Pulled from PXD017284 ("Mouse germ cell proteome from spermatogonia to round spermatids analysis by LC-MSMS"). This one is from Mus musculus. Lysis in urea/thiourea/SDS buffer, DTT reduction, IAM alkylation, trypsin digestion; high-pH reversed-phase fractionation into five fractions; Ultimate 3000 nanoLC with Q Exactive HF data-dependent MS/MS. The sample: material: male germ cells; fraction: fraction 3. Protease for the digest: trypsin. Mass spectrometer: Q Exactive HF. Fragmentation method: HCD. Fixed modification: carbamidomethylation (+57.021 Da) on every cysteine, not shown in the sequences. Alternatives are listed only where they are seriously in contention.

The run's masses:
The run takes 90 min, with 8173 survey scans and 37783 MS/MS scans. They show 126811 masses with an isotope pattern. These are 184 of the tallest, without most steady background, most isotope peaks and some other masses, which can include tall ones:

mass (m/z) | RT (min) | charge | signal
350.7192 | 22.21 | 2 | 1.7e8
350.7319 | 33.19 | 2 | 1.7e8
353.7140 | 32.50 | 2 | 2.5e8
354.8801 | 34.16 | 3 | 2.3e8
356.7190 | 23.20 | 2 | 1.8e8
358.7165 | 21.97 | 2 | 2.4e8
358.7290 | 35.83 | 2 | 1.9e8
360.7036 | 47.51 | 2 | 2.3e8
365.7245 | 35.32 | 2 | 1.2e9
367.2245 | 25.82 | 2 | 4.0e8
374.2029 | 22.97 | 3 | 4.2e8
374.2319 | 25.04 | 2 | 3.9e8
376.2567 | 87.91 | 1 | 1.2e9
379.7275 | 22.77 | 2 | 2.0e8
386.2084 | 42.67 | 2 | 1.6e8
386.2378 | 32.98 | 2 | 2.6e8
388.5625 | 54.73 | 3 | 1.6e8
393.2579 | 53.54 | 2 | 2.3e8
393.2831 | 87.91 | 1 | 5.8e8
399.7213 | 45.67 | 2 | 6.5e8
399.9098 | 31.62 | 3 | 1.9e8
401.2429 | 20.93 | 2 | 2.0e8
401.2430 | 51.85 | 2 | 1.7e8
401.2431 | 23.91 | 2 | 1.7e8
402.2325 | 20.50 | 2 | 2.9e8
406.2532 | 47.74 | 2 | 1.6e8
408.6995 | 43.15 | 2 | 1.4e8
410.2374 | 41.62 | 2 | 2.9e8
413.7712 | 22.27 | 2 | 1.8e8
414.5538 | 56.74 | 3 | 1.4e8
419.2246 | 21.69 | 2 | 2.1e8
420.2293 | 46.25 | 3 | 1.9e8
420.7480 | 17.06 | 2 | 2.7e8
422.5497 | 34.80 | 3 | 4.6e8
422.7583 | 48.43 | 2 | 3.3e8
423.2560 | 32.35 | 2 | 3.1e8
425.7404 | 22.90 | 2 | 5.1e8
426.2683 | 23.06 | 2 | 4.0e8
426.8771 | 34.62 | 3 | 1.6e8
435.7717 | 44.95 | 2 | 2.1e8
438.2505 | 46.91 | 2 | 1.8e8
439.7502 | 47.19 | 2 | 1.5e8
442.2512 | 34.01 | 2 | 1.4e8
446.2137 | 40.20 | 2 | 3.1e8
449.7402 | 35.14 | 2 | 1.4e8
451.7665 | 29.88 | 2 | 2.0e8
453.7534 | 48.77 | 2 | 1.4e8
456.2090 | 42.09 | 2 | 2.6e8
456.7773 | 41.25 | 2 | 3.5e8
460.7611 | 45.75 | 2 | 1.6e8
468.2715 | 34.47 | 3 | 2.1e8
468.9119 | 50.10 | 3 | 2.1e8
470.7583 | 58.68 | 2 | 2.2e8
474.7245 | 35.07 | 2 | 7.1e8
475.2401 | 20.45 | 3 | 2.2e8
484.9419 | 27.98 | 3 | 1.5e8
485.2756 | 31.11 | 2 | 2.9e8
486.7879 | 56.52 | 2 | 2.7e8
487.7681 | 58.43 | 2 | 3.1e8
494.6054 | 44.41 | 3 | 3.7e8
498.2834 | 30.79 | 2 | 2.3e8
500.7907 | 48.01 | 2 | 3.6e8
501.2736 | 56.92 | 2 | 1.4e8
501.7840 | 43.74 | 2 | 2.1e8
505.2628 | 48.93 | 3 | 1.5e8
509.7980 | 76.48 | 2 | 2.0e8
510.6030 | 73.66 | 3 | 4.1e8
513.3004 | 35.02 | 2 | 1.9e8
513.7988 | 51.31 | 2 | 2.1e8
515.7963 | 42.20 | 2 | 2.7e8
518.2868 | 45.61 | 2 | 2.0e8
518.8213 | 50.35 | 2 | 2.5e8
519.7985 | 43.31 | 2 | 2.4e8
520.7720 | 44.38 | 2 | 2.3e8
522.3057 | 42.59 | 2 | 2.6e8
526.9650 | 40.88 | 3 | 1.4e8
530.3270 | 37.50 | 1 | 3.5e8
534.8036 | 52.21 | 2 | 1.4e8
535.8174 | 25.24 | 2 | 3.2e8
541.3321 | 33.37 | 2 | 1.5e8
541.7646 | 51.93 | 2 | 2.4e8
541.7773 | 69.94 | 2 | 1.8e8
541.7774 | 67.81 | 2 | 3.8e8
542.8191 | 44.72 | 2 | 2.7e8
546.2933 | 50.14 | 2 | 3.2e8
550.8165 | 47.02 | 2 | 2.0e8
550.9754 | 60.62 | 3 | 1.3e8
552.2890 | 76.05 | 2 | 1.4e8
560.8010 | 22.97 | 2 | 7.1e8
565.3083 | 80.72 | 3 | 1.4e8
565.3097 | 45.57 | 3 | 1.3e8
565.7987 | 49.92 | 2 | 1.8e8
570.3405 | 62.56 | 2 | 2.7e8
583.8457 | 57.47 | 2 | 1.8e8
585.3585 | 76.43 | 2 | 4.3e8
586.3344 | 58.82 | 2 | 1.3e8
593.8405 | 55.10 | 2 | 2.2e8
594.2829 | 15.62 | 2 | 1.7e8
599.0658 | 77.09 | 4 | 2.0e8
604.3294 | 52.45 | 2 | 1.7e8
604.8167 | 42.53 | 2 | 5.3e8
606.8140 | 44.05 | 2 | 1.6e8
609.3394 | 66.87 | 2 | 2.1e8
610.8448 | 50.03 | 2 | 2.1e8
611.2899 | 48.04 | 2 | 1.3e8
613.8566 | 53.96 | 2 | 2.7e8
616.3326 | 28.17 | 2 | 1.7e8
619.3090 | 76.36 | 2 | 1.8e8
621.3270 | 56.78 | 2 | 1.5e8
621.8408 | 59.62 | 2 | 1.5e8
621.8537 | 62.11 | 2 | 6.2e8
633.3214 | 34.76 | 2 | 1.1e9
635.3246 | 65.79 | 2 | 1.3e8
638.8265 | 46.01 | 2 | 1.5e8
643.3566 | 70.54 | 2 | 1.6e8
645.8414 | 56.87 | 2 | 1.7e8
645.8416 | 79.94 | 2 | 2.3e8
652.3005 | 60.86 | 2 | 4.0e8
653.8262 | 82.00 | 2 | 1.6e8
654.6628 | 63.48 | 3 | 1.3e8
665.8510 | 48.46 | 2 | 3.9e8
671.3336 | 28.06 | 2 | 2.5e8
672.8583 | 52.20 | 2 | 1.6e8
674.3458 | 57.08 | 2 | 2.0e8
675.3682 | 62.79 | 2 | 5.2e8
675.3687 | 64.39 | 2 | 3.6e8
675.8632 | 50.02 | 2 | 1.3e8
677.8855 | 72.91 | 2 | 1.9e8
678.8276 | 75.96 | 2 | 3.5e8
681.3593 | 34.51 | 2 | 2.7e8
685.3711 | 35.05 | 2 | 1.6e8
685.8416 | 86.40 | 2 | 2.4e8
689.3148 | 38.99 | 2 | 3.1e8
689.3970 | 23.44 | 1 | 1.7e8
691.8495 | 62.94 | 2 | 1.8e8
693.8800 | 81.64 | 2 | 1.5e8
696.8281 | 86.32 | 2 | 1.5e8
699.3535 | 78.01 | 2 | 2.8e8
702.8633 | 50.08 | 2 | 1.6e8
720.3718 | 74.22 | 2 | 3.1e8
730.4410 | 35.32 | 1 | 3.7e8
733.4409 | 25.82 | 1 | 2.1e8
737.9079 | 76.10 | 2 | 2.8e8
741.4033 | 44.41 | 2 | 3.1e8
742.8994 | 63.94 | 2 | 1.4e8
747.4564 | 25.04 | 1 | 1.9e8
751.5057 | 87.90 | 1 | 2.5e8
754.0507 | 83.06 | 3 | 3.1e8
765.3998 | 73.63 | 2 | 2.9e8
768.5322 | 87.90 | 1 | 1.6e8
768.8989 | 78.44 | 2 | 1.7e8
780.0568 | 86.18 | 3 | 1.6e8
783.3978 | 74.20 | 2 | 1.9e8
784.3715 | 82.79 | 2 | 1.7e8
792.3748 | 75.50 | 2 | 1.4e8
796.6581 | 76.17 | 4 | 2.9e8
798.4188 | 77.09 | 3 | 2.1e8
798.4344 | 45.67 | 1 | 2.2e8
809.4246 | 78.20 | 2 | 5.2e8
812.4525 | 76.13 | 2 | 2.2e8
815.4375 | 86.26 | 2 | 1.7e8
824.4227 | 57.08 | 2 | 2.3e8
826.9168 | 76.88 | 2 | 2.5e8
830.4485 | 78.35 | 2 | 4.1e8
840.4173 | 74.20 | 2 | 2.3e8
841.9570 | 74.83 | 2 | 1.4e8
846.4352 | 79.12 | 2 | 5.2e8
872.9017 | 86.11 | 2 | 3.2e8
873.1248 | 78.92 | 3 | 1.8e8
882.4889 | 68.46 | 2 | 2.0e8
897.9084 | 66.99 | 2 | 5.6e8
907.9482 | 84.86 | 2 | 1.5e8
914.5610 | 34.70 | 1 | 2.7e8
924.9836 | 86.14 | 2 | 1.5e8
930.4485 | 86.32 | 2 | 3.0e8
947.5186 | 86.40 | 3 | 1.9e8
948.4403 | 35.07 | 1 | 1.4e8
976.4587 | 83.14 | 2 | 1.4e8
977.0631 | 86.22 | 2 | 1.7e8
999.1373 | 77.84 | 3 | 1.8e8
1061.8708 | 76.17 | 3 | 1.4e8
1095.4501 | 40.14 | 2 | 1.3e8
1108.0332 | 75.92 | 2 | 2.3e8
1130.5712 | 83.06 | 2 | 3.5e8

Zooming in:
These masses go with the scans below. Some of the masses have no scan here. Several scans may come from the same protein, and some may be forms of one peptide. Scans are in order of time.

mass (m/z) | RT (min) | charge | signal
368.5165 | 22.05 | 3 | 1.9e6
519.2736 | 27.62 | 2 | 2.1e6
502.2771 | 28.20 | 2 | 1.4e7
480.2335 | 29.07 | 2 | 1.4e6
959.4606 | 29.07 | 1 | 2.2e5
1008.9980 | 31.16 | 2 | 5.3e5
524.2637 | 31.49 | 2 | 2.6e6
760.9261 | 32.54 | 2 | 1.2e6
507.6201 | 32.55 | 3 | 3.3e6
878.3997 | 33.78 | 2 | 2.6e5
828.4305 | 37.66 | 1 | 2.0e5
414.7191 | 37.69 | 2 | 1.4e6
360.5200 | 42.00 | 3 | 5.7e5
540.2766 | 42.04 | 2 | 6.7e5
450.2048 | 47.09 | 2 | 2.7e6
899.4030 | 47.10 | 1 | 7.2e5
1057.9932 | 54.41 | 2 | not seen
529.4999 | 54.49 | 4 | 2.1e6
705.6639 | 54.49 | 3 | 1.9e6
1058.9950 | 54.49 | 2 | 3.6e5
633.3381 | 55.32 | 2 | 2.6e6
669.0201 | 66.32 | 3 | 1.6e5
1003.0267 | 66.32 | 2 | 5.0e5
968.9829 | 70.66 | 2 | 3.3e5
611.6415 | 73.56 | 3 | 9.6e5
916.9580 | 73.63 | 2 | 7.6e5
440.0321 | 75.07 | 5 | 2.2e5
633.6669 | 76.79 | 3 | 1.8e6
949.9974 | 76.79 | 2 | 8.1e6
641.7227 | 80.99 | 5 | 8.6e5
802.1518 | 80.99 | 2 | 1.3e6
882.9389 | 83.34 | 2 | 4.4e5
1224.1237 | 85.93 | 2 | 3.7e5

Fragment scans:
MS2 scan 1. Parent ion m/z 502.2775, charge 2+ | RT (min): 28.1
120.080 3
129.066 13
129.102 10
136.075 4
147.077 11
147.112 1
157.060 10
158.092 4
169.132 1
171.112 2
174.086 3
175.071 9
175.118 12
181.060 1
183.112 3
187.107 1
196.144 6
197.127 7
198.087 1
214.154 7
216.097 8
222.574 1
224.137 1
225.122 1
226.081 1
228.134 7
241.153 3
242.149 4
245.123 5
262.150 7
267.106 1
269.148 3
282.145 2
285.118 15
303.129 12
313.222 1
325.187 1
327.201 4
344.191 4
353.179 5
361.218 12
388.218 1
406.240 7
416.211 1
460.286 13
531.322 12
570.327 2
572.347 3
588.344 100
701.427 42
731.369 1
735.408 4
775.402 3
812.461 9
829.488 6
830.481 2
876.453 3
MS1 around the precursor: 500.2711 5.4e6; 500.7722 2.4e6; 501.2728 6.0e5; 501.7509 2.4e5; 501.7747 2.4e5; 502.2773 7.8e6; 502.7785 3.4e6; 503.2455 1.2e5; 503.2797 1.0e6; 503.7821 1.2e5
Ranked matches:
* SSQIGAVVSR, 0.99
From: Pyridoxine-5'-phosphate oxidase (Pnpo, Q91XF0)
Annotation: 588.344 (y6) | 701.427 (y7) | 285.118 (b3-H2O) | 129.066 (int(GA)) | 460.286 (y4) | 175.118 (y1) | 303.129 (b3) | 361.218 (y3) | 531.322 (y5) | 147.077 (a2) | 157.060 (b2-H2O) | 175.071 (b2) | 812.461 (y8-NH3) | 216.097 (int(SQ)) | 228.134 (int(GAV)) | 214.154 (int(QI-CO)) | 262.150 (y2) | 406.240 (y8-H2O^2+) | 829.488 (y8) | 245.123 (y2-NH3) | 344.191 (y3-NH3) | 242.149 (int(QI)) | 327.201 (int(GAVV)) | 158.092 (y1-NH3) | 171.112 (int(IG)) | 198.087 (int(SQ-H2O)) | 388.218 (a4) | 187.107 (int(VS)) | 416.211 (b4)

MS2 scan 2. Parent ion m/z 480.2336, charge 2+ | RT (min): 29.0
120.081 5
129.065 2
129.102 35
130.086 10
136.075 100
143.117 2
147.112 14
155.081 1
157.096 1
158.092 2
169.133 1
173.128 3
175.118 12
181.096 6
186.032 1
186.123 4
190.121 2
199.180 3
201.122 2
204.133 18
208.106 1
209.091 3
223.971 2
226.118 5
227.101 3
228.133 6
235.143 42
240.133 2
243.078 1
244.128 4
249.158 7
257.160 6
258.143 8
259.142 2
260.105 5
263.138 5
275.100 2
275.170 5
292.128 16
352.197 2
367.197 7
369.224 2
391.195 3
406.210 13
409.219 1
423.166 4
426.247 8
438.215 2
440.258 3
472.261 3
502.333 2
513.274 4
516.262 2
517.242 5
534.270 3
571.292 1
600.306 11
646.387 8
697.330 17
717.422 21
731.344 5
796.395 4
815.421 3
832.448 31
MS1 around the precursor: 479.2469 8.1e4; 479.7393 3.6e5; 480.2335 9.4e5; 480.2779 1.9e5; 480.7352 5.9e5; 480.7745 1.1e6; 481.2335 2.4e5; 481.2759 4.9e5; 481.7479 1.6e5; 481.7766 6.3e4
Ranked matches:
* YVYQMQK, 0.99
From: Mis18-binding protein 1 (Mis18bp1, Q80WQ8)
Annotation: 136.075 (Imm-Y) | 235.143 (a2) | 129.102 (y1-H2O) | 697.330 (y5) | 292.128 (int(YQ)) | 147.112 (y1) | 406.210 (y3) | 130.086 (y1-NH3) | 258.143 (y2-NH3) | 257.160 (y2-H2O) | 275.170 (y2) | 260.105 (int(QM)) | 263.138 (b2) | 517.242 (y4-NH3) | 796.395 (y6) | 423.166 (int(YQM)) | 534.270 (y4) | 391.195 (int(VYQ))

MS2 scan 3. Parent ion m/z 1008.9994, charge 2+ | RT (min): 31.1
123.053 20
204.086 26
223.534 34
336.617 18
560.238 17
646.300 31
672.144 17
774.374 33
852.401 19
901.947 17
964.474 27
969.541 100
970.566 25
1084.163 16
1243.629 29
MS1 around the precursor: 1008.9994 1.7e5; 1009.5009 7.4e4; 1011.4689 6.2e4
Ranked matches:
* TLPGMHHPIQMKPADSEK, 0.60
* anything else, 0.40
From: CUGBP Elav-like family member 2 (Celf2, Q9Z0H4), if the peptide is right
Annotation: 774.374 (b7) | 646.300 (y6) | 1243.629 (b11) | 560.238 (int(PGMHH)) | 901.947 (y16^2+)

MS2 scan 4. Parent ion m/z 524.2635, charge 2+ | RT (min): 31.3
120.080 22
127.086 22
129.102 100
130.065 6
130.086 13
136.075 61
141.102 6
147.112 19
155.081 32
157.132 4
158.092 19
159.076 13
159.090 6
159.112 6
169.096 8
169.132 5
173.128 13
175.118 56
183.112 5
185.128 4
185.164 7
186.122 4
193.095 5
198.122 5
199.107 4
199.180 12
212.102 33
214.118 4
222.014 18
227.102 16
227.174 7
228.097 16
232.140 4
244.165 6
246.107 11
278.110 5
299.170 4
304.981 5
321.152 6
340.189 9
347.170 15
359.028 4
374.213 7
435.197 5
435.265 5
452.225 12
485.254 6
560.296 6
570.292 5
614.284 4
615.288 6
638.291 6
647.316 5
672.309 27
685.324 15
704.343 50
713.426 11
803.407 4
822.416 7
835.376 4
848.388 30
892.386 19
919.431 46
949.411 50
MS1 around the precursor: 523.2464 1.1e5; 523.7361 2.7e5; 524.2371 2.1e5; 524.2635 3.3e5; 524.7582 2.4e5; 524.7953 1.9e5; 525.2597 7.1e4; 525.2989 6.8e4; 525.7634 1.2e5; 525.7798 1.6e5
Ranked matches:
* KAYAEFYR, 0.99
From: Cytochrome c oxidase subunit 6C (Cox6c, Q9CPQ1)
Annotation: 136.075 (Imm-Y) | 175.118 (y1) | 919.431 (y7) | 848.388 (y6) | 120.080 (Imm-F) | 158.092 (y1-NH3) | 347.170 (b6-NH3^2+) | 685.324 (y5) | 321.152 (y2-NH3) | 485.254 (y3) | 183.112 (b2-NH3) | 614.284 (y4)
Looks chimeric with: YDSRPGGYGYGYGR (3+), giving 232.140 (y2) | 452.225 (y4) | 615.288 (y5) | 672.309 (y6) | 892.386 (y8) | 949.411 (y9)

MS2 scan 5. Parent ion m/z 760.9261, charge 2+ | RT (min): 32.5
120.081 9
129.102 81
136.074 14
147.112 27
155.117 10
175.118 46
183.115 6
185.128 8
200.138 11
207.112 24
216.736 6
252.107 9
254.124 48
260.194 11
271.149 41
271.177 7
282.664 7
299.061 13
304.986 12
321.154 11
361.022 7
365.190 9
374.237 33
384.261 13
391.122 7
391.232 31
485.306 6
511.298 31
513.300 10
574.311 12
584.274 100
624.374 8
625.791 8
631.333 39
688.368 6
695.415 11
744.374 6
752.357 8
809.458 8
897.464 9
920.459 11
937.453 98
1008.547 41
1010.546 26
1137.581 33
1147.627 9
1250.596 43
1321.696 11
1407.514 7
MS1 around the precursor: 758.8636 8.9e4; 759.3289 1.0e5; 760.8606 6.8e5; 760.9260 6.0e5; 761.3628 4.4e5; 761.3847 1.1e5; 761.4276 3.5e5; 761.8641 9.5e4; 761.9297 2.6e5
Ranked matches:
* KAALEAQNALHNIK, 0.99
From: CUGBP Elav-like family member 2 (Celf2, Q9Z0H4)
Annotation: 129.102 (y1-H2O) | 1008.547 (y9) | 631.333 (b12^2+) | 374.237 (y3) | 1137.581 (y10) | 511.298 (y4) | 147.112 (y1) | 1010.546 (b10) | 384.261 (b4) | 574.311 (b11^2+) | 695.415 (y6) | 200.138 (b2) | 1321.696 (y12) | 260.194 (y2) | 513.300 (b5) | 1147.627 (b11) | 365.190 (int(LHN)) | 897.464 (b9) | 809.458 (y7) | 624.374 (y5) | 271.177 (b3) | 183.115 (b2-NH3) | 485.306 (a5) | 688.368 (y13-NH3^2+)

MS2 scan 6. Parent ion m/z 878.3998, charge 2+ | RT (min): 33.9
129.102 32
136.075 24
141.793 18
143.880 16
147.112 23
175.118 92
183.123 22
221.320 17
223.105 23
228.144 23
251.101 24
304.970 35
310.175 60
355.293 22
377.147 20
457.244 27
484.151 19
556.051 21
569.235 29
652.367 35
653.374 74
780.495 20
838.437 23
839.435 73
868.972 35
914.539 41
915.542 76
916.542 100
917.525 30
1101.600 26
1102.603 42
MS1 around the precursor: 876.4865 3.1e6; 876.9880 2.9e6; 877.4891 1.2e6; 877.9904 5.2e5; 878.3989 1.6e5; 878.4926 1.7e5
Ranked matches: none found

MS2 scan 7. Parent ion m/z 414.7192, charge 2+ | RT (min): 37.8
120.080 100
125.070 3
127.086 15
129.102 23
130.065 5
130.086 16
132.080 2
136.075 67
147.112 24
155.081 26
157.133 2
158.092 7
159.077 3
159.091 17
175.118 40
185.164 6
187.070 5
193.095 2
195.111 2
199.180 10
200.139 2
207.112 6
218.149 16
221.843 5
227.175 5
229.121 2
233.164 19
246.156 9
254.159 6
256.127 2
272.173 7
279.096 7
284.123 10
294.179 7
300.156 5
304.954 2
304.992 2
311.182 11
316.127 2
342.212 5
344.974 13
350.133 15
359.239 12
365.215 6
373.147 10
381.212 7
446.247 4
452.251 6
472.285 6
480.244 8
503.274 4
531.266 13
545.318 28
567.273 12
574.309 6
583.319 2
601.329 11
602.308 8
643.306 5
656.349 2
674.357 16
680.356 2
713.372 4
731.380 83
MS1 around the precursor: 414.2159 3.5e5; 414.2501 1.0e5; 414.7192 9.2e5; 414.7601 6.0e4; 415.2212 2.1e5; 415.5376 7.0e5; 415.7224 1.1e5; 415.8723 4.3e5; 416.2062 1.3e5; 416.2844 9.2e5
Ranked matches:
* PGEWLAR, 0.99
From: Protein HTATIP2 (Htatip2, Q9Z2G9)
Annotation: 731.380 (y6) | 175.118 (y1) | 545.318 (y4) | 155.081 (b2) | 159.091 (Imm-W) | 674.357 (y5) | 127.086 (a2) | 359.239 (y3) | 373.147 (int(GEW)) | 284.123 (b3) | 246.156 (y2) | 158.092 (y1-NH3) | 342.212 (y3-NH3) | 713.372 (y6-H2O) | 256.127 (a3) | 656.349 (y5-H2O)

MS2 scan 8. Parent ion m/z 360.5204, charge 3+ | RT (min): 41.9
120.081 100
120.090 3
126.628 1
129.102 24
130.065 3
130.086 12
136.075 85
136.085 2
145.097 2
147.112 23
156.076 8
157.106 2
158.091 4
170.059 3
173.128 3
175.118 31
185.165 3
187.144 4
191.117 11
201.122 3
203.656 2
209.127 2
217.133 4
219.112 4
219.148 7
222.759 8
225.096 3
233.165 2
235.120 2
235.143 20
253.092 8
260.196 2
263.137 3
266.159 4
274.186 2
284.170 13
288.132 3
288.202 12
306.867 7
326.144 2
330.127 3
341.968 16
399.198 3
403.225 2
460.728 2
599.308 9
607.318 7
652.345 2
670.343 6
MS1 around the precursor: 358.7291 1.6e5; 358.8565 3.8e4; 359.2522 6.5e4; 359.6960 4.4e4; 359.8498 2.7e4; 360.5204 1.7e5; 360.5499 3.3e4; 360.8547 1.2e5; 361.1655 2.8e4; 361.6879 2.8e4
Ranked matches:
* YVFASLDHK, 0.99
From: A-kinase anchor protein 13 (Akap13, E9Q394)
Annotation: 120.081 (Imm-F) | 136.075 (Imm-Y) | 129.102 (y1-H2O) | 147.112 (y1) | 235.143 (a2) | 284.170 (y2) | 130.086 (y1-NH3) | 191.117 (int(FA-CO)) | 599.308 (y5) | 253.092 (int(DH)) | 670.343 (y6) | 219.112 (int(FA)) | 266.159 (y2-H2O) | 201.122 (int(SL)) | 263.137 (b2) | 399.198 (y3) | 225.096 (int(DH-CO)) | 173.128 (int(SL-CO)) | 652.345 (y6-H2O)

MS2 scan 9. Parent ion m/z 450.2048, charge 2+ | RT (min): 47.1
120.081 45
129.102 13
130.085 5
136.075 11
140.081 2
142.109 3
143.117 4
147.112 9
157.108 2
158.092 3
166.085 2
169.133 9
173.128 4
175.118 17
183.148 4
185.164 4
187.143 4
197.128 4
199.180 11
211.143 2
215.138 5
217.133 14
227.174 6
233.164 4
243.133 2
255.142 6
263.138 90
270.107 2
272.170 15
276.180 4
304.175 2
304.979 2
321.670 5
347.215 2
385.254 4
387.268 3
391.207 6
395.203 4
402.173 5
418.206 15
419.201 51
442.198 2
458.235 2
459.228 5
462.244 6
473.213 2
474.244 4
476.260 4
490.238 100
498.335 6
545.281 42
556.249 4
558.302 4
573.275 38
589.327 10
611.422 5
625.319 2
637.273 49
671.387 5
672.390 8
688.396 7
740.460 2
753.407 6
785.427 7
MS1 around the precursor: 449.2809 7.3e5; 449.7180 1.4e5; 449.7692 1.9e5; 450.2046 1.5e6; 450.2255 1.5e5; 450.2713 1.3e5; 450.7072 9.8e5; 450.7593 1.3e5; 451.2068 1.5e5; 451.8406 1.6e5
Ranked matches:
* RFDAM(+15.99)PF, 0.98
From: Proliferation-associated protein 2G4 (Pa2g4, P50580)
Annotation: 490.238 (b4) | 263.138 (y2) | 419.201 (b3) | 637.273 (b5) | 120.081 (Imm-F) | 573.275 (b5-CH4SO) | 418.206 (prec-CH4SO^2+) | 391.207 (a3) | 462.244 (a4) | 402.173 (b3-NH3) | 276.180 (a2) | 304.175 (b2) | 473.213 (b4-NH3) | 166.085 (y1)

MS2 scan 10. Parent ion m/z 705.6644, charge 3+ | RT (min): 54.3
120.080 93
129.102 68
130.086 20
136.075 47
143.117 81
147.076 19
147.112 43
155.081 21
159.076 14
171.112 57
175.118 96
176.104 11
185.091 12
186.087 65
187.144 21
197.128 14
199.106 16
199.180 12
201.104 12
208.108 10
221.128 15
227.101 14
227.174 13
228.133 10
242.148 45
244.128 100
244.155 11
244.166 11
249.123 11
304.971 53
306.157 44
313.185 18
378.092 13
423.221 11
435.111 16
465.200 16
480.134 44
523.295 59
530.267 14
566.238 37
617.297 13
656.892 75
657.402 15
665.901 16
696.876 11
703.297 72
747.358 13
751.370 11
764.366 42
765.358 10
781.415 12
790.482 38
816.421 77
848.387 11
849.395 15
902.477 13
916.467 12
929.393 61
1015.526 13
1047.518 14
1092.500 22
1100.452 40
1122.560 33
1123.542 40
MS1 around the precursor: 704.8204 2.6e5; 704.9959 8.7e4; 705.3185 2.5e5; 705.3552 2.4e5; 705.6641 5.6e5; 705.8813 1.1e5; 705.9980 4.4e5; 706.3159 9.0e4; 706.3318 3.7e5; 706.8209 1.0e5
Ranked matches:
* AVAAAHTFFVGNPEHMEMR, 0.99
From: Prolyl 3-hydroxylase 1 (P3h1, Q3V1T4)
Annotation: 175.118 (y1) | 120.080 (Imm-F) | 143.117 (a2) | 703.297 (y5) | 929.393 (y7) | 171.112 (b2) | 242.148 (b3) | 306.157 (y2) | 1100.452 (y9) | 566.238 (y4) | 313.185 (b4) | 465.200 (y7^2+) | 1015.526 (b10) | 916.467 (b9)

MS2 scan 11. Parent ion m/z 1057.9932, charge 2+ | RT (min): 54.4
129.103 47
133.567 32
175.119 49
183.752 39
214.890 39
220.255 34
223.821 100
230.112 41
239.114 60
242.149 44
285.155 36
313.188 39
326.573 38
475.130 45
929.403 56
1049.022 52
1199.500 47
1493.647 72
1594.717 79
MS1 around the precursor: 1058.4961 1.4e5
Same neutral mass as scan 10, at another charge and at about the same time. The peaks in common include scan 10's b3, b4, y1 and y7.
Ranked matches:
* AVAAAHTFFVGNPEHMEMR, 0.90
From: Prolyl 3-hydroxylase 1 (P3h1, Q3V1T4)
Annotation: 1594.717 (y13) | 1493.647 (y12) | 929.403 (y7) | 175.119 (y1) | 242.149 (b3) | 313.188 (b4)

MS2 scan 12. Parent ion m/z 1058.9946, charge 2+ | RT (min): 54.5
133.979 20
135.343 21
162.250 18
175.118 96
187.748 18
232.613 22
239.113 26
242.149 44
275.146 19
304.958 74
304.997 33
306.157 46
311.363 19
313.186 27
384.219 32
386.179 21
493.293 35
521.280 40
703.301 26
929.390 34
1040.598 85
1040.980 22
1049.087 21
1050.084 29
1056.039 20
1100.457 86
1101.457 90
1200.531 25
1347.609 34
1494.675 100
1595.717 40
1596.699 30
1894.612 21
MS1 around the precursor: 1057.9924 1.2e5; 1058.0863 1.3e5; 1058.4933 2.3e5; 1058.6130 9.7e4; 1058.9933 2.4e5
Ranked matches:
* AVAAAHTFFVGNPEHMEMR selected as M+2, 0.99
From: Prolyl 3-hydroxylase 1 (P3h1, Q3V1T4)
Annotation: 175.118 (y1) | 1101.457 (y9 isotope) | 1100.457 (y9) | 306.157 (y2) | 242.149 (b3) | 521.280 (b6) | 929.390 (y7) | 384.219 (b5) | 313.186 (b4) | 703.301 (y5) | 386.179 (int(HTF))

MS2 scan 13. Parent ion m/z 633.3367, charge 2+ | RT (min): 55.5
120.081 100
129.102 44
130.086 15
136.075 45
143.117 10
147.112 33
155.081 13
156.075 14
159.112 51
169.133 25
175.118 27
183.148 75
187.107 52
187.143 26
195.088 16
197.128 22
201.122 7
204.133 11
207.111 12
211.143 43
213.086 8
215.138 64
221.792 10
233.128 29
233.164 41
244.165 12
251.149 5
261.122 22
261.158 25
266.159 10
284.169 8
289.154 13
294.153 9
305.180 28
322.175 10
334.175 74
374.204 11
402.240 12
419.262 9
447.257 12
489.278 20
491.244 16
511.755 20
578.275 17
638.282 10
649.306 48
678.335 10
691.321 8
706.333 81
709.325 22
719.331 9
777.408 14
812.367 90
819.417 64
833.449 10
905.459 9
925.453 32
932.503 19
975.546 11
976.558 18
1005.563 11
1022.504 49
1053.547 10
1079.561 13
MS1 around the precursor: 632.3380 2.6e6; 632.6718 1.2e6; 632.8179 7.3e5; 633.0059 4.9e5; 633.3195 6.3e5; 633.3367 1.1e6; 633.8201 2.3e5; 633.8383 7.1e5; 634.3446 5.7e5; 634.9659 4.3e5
Ranked matches:
* SVFILGASGETGK, 0.99
From: Protein HTATIP2 (Htatip2, Q9Z2G9)
Annotation: 120.081 (Imm-F) | 706.333 (y8) | 334.175 (b3) | 819.417 (y9) | 187.107 (b2) | 159.112 (a2) | 649.306 (y7) | 129.102 (y1-H2O) | 147.112 (y1) | 305.180 (y3) | 932.503 (y10) | 578.275 (y6) | 491.244 (y5) | 130.086 (y1-NH3) | 1079.561 (y11) | 447.257 (b4) | 204.133 (y2) | 419.262 (a4)
Looks chimeric with: GHVTQDAPIPGSPLYTIK (3+), giving 195.088 (b2) | 294.153 (b3) | 638.282 (b6) | 709.325 (b7) | 975.546 (y9)

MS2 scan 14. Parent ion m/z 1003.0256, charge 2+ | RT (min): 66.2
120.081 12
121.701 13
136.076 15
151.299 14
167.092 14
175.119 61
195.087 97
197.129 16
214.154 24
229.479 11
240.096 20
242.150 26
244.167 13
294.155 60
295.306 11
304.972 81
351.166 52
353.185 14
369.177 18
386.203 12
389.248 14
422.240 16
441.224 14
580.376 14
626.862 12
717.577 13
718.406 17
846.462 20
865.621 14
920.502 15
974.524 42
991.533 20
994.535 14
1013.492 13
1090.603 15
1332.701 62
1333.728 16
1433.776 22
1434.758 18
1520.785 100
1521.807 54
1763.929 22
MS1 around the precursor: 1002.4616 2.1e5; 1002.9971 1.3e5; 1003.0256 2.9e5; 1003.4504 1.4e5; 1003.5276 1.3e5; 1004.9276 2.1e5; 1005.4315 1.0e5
Ranked matches:
* QLGSVSTGSTLQQSLELTR, 0.99
From: Gamma-tubulin complex component 2 (Tubgcp2, Q921G8)
Annotation: 1520.785 (y14) | 1332.701 (y12) | 175.119 (y1) | 974.524 (y8) | 242.150 (b2) | 214.154 (a2) | 1433.776 (y13) | 1763.929 (y17) | 846.462 (y7) | 369.177 (b4-NH3) | 718.406 (y6) | 389.248 (y3) | 386.203 (b4)

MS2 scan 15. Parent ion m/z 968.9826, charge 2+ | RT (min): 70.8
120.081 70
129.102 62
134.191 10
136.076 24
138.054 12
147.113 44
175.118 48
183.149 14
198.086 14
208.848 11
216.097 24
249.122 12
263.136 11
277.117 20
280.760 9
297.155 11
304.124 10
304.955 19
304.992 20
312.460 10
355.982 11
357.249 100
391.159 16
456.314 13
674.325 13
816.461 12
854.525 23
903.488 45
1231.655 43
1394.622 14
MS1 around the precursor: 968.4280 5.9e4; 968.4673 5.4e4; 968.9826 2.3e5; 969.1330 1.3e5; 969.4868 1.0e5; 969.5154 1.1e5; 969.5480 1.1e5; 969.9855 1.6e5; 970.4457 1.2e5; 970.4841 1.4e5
Ranked matches:
* FENTDVNTISSLCVPIK, 0.99
From: Mis18-binding protein 1 (Mis18bp1, Q80WQ8)
Annotation: 357.249 (y3) | 120.081 (Imm-F) | 129.102 (y1-H2O) | 903.488 (y8) | 147.113 (y1) | 1231.655 (y11) | 216.097 (int(NT)) | 277.117 (b2) | 391.159 (b3) | 198.086 (int(NT-H2O)) | 456.314 (y4) | 816.461 (y7) | 249.122 (a2)

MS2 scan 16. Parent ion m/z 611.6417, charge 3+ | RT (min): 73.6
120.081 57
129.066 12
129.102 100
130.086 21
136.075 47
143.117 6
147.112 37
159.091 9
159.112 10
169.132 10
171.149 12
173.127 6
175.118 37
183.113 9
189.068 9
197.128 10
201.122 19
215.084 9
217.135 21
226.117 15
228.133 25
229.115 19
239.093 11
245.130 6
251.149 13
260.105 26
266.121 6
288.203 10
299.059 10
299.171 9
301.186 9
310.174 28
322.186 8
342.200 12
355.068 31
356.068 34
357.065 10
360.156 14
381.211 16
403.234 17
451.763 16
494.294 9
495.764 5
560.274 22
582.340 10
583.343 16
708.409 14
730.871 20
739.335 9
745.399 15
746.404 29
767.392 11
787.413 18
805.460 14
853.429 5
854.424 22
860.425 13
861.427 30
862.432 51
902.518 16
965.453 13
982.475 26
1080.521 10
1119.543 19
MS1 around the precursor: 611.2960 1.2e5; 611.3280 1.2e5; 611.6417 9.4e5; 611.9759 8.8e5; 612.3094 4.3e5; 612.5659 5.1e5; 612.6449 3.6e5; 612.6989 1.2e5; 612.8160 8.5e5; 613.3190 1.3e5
Ranked matches:
* AGMLDILHQSGSELAYK, 0.99
From: Zinc finger SWIM domain-containing protein 3 (Zswim3, Q8CFL8)
Annotation: 129.102 (y1-H2O) | 136.075 (Imm-Y) | 147.112 (y1) | 310.174 (y2) | 982.475 (y9) | 260.105 (b3) | 854.424 (y8) | 560.274 (y10^2+) | 130.086 (y1-NH3) | 730.871 (y13^2+) | 1119.543 (y10) | 787.413 (y14^2+) | 381.211 (y3) | 360.156 (int(MLD)) | 965.453 (y9-NH3) | 129.066 (b2) | 342.200 (int(LDI)) | 767.392 (y7) | 494.294 (y4)

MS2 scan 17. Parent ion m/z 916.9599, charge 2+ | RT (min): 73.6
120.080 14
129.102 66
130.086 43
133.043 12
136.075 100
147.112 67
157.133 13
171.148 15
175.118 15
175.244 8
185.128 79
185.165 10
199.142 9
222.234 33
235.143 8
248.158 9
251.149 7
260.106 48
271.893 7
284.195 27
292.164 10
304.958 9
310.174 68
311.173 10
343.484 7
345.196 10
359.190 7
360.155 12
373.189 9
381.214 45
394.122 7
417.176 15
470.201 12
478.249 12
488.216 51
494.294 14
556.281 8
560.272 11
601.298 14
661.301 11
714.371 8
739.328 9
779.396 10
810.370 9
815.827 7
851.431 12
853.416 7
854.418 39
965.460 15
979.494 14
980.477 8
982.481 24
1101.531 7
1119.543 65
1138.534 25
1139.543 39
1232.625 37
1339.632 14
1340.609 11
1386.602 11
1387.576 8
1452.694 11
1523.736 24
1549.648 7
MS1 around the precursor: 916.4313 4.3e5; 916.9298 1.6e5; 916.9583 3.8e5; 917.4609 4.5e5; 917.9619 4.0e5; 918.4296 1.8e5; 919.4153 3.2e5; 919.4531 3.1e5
The same neutral mass as scan 16, at another charge and at about the same time. The peaks in common include that scan's y1, y2, y3, y4, y8, y9, y10 and y10^2+.
Ranked matches:
* AGMLDILHQSGSELAYK, 0.99
From: Zinc finger SWIM domain-containing protein 3 (Zswim3, Q8CFL8)
Annotation: 136.075 (Imm-Y) | 310.174 (y2) | 147.112 (y1) | 129.102 (y1-H2O) | 1119.543 (y10) | 488.216 (b5) | 260.106 (b3) | 381.214 (y3) | 130.086 (y1-NH3) | 854.418 (y8) | 1232.625 (y11) | 1523.736 (b15) | 982.481 (y9) | 417.176 (int(GMLD)) | 965.460 (y9-NH3) | 494.294 (y4) | 601.298 (b6) | 979.494 (b9) | 1339.632 (b13) | 360.155 (int(MLD)) | 851.431 (b8) | 470.201 (b5-H2O) | 1452.694 (b14) | 661.301 (b13-H2O^2+) | 560.272 (y10^2+) | 292.164 (y2-H2O) | 345.196 (a4) | 373.189 (b4) | 714.371 (b7) | 1101.531 (y10-H2O) | 251.149 (int(LH))
Looks chimeric with: IAVYSCPFDGMITETK (2+), giving 185.128 (b2) | 248.158 (y2) | 284.195 (b3) | 478.249 (y4) | 779.396 (y7) | 1138.534 (y10)

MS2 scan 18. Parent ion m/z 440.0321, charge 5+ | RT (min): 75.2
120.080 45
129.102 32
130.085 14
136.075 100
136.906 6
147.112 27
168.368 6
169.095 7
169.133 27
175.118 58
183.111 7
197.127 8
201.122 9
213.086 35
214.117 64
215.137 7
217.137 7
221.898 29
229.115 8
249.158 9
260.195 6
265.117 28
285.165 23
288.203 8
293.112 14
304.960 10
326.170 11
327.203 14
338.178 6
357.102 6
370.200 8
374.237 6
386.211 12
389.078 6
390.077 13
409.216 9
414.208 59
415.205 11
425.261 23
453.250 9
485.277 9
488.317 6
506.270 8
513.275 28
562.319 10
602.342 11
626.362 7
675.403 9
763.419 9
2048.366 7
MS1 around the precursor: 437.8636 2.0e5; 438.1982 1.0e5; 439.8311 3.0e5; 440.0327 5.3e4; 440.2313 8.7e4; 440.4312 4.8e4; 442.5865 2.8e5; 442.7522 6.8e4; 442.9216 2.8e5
Ranked matches:
* RQEVIYELMQTELHHIR selected as M+1, 0.99
From: A-kinase anchor protein 13 (Akap13, E9Q394)
Annotation: 136.075 (Imm-Y) | 414.208 (b3) | 175.118 (y1) | 513.275 (b4) | 285.165 (b2) | 425.261 (y3) | 386.211 (a3) | 562.319 (y4) | 453.250 (y7^2+) | 675.403 (y5) | 288.203 (y2) | 626.362 (b5)

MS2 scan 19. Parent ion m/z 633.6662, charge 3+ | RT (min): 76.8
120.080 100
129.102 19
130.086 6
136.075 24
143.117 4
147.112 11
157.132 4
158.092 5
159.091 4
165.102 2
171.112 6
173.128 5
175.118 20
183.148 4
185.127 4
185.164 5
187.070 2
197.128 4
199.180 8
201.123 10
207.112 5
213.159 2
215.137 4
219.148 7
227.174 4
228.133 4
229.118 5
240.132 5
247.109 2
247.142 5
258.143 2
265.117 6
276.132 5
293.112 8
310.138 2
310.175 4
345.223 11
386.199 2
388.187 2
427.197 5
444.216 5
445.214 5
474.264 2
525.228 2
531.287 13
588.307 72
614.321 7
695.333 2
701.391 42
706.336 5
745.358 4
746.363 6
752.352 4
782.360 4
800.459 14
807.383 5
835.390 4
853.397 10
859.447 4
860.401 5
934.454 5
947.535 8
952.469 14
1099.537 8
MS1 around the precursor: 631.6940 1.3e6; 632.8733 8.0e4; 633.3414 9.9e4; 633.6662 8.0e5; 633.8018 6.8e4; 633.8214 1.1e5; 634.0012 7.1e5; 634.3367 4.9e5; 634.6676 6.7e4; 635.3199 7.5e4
Ranked matches:
* LSGPPDASGAVFVLGGEGLR, 0.99
From: Chronophin (Pdxp, P60487)
Annotation: 120.080 (Imm-F) | 588.307 (y6) | 701.391 (y7) | 175.118 (y1) | 952.469 (b11) | 800.459 (y8) | 531.287 (y5) | 345.223 (y3) | 201.123 (b2) | 853.397 (b10) | 1099.537 (b12) | 947.535 (y9) | 219.148 (int(VF-CO)) | 171.112 (int(AV)) | 934.454 (b11-H2O) | 240.132 (b3-H2O) | 158.092 (y1-NH3) | 173.128 (a2) | 185.164 (int(VL-CO)) | 247.142 (int(VF)) | 143.117 (int(AV-CO)) | 228.133 (int(GAV)) | 782.360 (b9) | 835.390 (b10-H2O) | 187.070 (int(DA)) | 525.228 (int(PPDASG)) | 213.159 (int(VL)) | 310.138 (int(PPD)) | 258.143 (b3) | 474.264 (y4)

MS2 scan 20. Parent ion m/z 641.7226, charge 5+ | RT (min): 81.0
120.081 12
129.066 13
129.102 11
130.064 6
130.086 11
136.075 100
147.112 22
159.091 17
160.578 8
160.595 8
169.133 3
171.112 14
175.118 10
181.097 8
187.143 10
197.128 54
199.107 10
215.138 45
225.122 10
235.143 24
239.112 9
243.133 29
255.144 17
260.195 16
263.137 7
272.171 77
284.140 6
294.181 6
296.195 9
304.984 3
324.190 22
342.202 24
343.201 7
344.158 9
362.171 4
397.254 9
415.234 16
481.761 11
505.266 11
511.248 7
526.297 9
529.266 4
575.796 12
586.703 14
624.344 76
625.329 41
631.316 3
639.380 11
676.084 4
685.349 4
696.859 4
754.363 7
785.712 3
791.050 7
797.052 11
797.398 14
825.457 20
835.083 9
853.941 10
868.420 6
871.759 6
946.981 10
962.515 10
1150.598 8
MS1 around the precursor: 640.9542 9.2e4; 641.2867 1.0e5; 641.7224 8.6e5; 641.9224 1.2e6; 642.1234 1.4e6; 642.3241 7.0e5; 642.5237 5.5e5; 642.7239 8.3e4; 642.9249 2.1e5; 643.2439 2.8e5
Ranked matches:
* EIVYPTIEETHWLSNLESTHWLEHIK, 0.99
From: Phosphatidylinositol-3,5-bisphosphate 3-phosphatase MTMR2 (Mtmr2, Q9Z2D1)
Annotation: 136.075 (Imm-Y) | 215.138 (a2) | 243.133 (b2) | 342.202 (b3) | 235.143 (int(VY-CO)) | 324.190 (b3-H2O) | 147.112 (y1) | 825.457 (y6) | 159.091 (Imm-W) | 260.195 (y2) | 797.398 (y13^2+) | 171.112 (int(PT-CO)) | 575.796 (y9^2+) | 129.102 (y1-H2O) | 481.761 (y7^2+) | 505.266 (b4) | 639.380 (y5) | 130.086 (y1-NH3) | 797.052 (y19^3+) | 199.107 (int(PT)) | 946.981 (y15^2+) | 225.122 (b2-H2O) | 853.941 (y14^2+) | 962.515 (y7) | 526.297 (y4) | 397.254 (y3) | 344.158 (int(YPT-H2O)) | 239.112 (int(TH)) | 1150.598 (y9) | 181.097 (int(PT-H2O)) | 263.137 (int(VY)) | 868.420 (y21^3+) | 696.859 (y11^2+) | 685.349 (b6-H2O) | 362.171 (int(YPT)) | 631.316 (y10-H2O^2+)

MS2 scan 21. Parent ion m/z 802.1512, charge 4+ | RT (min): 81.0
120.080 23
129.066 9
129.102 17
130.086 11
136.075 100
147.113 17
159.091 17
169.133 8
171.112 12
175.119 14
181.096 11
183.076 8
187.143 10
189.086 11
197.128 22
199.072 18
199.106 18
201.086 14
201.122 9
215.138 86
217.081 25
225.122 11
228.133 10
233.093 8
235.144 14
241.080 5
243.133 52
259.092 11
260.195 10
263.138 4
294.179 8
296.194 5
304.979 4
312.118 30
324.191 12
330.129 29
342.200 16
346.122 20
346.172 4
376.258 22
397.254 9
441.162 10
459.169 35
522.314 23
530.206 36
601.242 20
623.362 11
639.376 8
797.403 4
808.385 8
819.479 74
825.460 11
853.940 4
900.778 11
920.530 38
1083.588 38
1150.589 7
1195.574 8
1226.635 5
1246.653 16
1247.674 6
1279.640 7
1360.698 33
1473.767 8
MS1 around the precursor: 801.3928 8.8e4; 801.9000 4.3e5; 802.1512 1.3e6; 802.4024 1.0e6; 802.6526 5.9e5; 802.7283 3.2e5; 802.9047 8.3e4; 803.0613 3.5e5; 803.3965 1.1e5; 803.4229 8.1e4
Ranked matches:
* EIVYPTIEETHWLSNLESTHWLEHIK selected as M+1, 0.90
From: Phosphatidylinositol-3,5-bisphosphate 3-phosphatase MTMR2 (Mtmr2, Q9Z2D1)
Annotation: 136.075 (Imm-Y) | 215.138 (a2) | 243.133 (b2) | 159.091 (Imm-W) | 129.102 (y1-H2O) | 147.113 (y1) | 342.200 (b3) | 324.191 (b3-H2O) | 130.086 (y1-NH3) | 225.122 (b2-H2O) | 900.778 (y22^3+) | 825.460 (y6) | 260.195 (y2) | 397.254 (y3) | 639.376 (y5) | 1279.640 (y10) | 1150.589 (y9) | 797.403 (y13^2+) | 853.940 (y14^2+)

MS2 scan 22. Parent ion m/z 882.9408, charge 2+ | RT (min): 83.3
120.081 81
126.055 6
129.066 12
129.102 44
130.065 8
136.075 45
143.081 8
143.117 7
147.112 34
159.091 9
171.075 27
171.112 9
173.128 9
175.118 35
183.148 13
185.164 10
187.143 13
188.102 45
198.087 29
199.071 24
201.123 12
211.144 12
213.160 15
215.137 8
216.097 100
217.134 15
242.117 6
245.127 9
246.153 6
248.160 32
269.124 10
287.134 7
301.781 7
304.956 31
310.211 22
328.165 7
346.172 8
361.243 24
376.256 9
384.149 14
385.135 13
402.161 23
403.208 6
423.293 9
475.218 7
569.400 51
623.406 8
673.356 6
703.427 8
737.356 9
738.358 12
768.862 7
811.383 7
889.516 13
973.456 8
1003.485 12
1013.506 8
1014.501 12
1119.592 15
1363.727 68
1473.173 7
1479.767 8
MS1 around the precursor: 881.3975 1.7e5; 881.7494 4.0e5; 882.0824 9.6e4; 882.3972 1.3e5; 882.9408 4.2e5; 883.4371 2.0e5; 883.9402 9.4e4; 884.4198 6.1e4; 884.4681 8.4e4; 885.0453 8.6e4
Ranked matches:
* NTADPFTEWTQIITK, 0.99
From: Mediator of RNA polymerase II transcription subunit 12 (Med12, A2AGH6)
Annotation: 216.097 (b2) | 120.081 (Imm-F) | 1363.727 (y11) | 188.102 (a2) | 129.102 (y1-H2O) | 147.112 (y1) | 248.160 (y2) | 198.087 (b2-H2O) | 361.243 (y3) | 199.071 (b2-NH3) | 402.161 (b4) | 1119.592 (y9) | 217.134 (int(PF-CO)) | 384.149 (b4-H2O) | 889.516 (y7) | 187.143 (int(IT-CO)) | 385.135 (b4-NH3) | 269.124 (b3-H2O) | 245.127 (int(PF)) | 159.091 (Imm-W) | 215.137 (int(IT)) | 703.427 (y6) | 287.134 (b3) | 475.218 (int(PFTE)) | 673.356 (y11-H2O^2+)

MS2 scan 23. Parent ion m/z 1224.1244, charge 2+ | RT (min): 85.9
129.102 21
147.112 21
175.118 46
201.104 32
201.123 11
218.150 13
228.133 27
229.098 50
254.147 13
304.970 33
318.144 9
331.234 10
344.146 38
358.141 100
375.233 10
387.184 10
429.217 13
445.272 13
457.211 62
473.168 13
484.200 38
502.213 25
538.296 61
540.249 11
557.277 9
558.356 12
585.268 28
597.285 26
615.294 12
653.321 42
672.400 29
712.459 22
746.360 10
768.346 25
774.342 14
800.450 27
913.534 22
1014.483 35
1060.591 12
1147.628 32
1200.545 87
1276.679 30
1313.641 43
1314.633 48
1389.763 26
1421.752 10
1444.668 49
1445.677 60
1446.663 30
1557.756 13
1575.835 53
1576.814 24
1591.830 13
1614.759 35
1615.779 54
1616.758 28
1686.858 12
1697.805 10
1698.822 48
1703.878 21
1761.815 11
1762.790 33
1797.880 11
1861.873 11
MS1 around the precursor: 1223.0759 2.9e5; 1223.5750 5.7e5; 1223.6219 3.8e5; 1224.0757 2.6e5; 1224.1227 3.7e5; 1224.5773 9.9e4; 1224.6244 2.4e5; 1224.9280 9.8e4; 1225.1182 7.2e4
Ranked matches:
* GTIDDLQQGELESFIQNLNLAK selected as M+1, 0.99
From: CCAAT/enhancer-binding protein zeta (Cebpz, P53569)
Annotation: 1575.835 (y14) | 484.200 (b5-H2O) | 1147.628 (y10) | 1276.679 (y11) | 672.400 (y6) | 800.450 (y7) | 1389.763 (y12) | 597.285 (b6-H2O) | 502.213 (b5) | 913.534 (y8) | 1703.878 (y15) | 129.102 (y1-H2O) | 147.112 (y1) | 218.150 (y2) | 254.147 (b3-H2O) | 445.272 (y4) | 615.294 (b6) | 1686.858 (y15-NH3) | 1060.591 (y9) | 558.356 (y5) | 201.123 (y2-NH3) | 331.234 (y3) | 387.184 (b4)

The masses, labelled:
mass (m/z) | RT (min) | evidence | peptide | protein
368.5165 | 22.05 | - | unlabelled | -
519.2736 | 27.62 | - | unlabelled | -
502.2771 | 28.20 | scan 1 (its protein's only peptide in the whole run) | SSQIGAVVSR | Pnpo (rests on one peptide)
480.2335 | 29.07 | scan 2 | YVYQMQK | Mis18bp1
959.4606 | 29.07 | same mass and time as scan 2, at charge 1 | YVYQMQK | Mis18bp1
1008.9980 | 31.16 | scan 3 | TLPGMHHPIQMKPADSEK (uncertain) | Celf2, if the peptide is right
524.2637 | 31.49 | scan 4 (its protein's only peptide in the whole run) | KAYAEFYR | Cox6c (rests on one peptide)
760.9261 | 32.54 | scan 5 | KAALEAQNALHNIK | Celf2
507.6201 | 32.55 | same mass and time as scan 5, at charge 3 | KAALEAQNALHNIK | Celf2
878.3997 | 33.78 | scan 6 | unlabelled | -
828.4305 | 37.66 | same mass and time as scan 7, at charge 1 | PGEWLAR | Htatip2
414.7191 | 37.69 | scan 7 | PGEWLAR | Htatip2
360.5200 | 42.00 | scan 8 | YVFASLDHK | Akap13
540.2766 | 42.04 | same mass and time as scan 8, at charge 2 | YVFASLDHK | Akap13
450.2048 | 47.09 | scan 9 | RFDAM(+15.99)PF | Pa2g4
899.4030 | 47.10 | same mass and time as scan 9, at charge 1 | RFDAM(+15.99)PF | Pa2g4
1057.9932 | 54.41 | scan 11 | AVAAAHTFFVGNPEHMEMR | P3h1
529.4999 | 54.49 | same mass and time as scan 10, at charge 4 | AVAAAHTFFVGNPEHMEMR | P3h1
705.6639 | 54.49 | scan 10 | AVAAAHTFFVGNPEHMEMR | P3h1
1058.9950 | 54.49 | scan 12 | AVAAAHTFFVGNPEHMEMR selected as M+2 | P3h1
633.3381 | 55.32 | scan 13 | SVFILGASGETGK | Htatip2
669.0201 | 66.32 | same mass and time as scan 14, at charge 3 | QLGSVSTGSTLQQSLELTR | Tubgcp2
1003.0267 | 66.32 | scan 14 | QLGSVSTGSTLQQSLELTR | Tubgcp2
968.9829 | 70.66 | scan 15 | FENTDVNTISSLCVPIK | Mis18bp1
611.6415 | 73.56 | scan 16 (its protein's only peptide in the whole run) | AGMLDILHQSGSELAYK | Zswim3 (rests on one peptide)
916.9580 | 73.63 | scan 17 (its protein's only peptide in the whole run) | AGMLDILHQSGSELAYK | Zswim3 (rests on one peptide)
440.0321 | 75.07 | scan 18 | RQEVIYELMQTELHHIR selected as M+1 | Akap13
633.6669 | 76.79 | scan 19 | LSGPPDASGAVFVLGGEGLR | Pdxp
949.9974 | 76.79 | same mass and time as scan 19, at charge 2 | LSGPPDASGAVFVLGGEGLR | Pdxp
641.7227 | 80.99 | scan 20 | EIVYPTIEETHWLSNLESTHWLEHIK | Mtmr2
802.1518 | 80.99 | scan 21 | EIVYPTIEETHWLSNLESTHWLEHIK selected as M+1 | Mtmr2
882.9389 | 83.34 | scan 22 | NTADPFTEWTQIITK | Med12
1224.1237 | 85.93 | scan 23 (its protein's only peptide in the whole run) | GTIDDLQQGELESFIQNLNLAK selected as M+1 | Cebpz (rests on one peptide)

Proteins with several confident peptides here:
- Scans 2 and 15: 2 peptides of Mis18-binding protein 1 (Mis18bp1, Q80WQ8). These scans cover residues 239-255 and 922-928 of its 998 residues.
- Scans 7 and 13: 2 peptides of Protein HTATIP2 (Htatip2, Q9Z2G9). These scans cover residues 20-32 and 179-185 of its 242 residues.
- Scans 8 and 18: 2 peptides of A-kinase anchor protein 13 (Akap13, E9Q394). These scans cover residues 1958-1974 and 2232-2240 of its 2776 residues.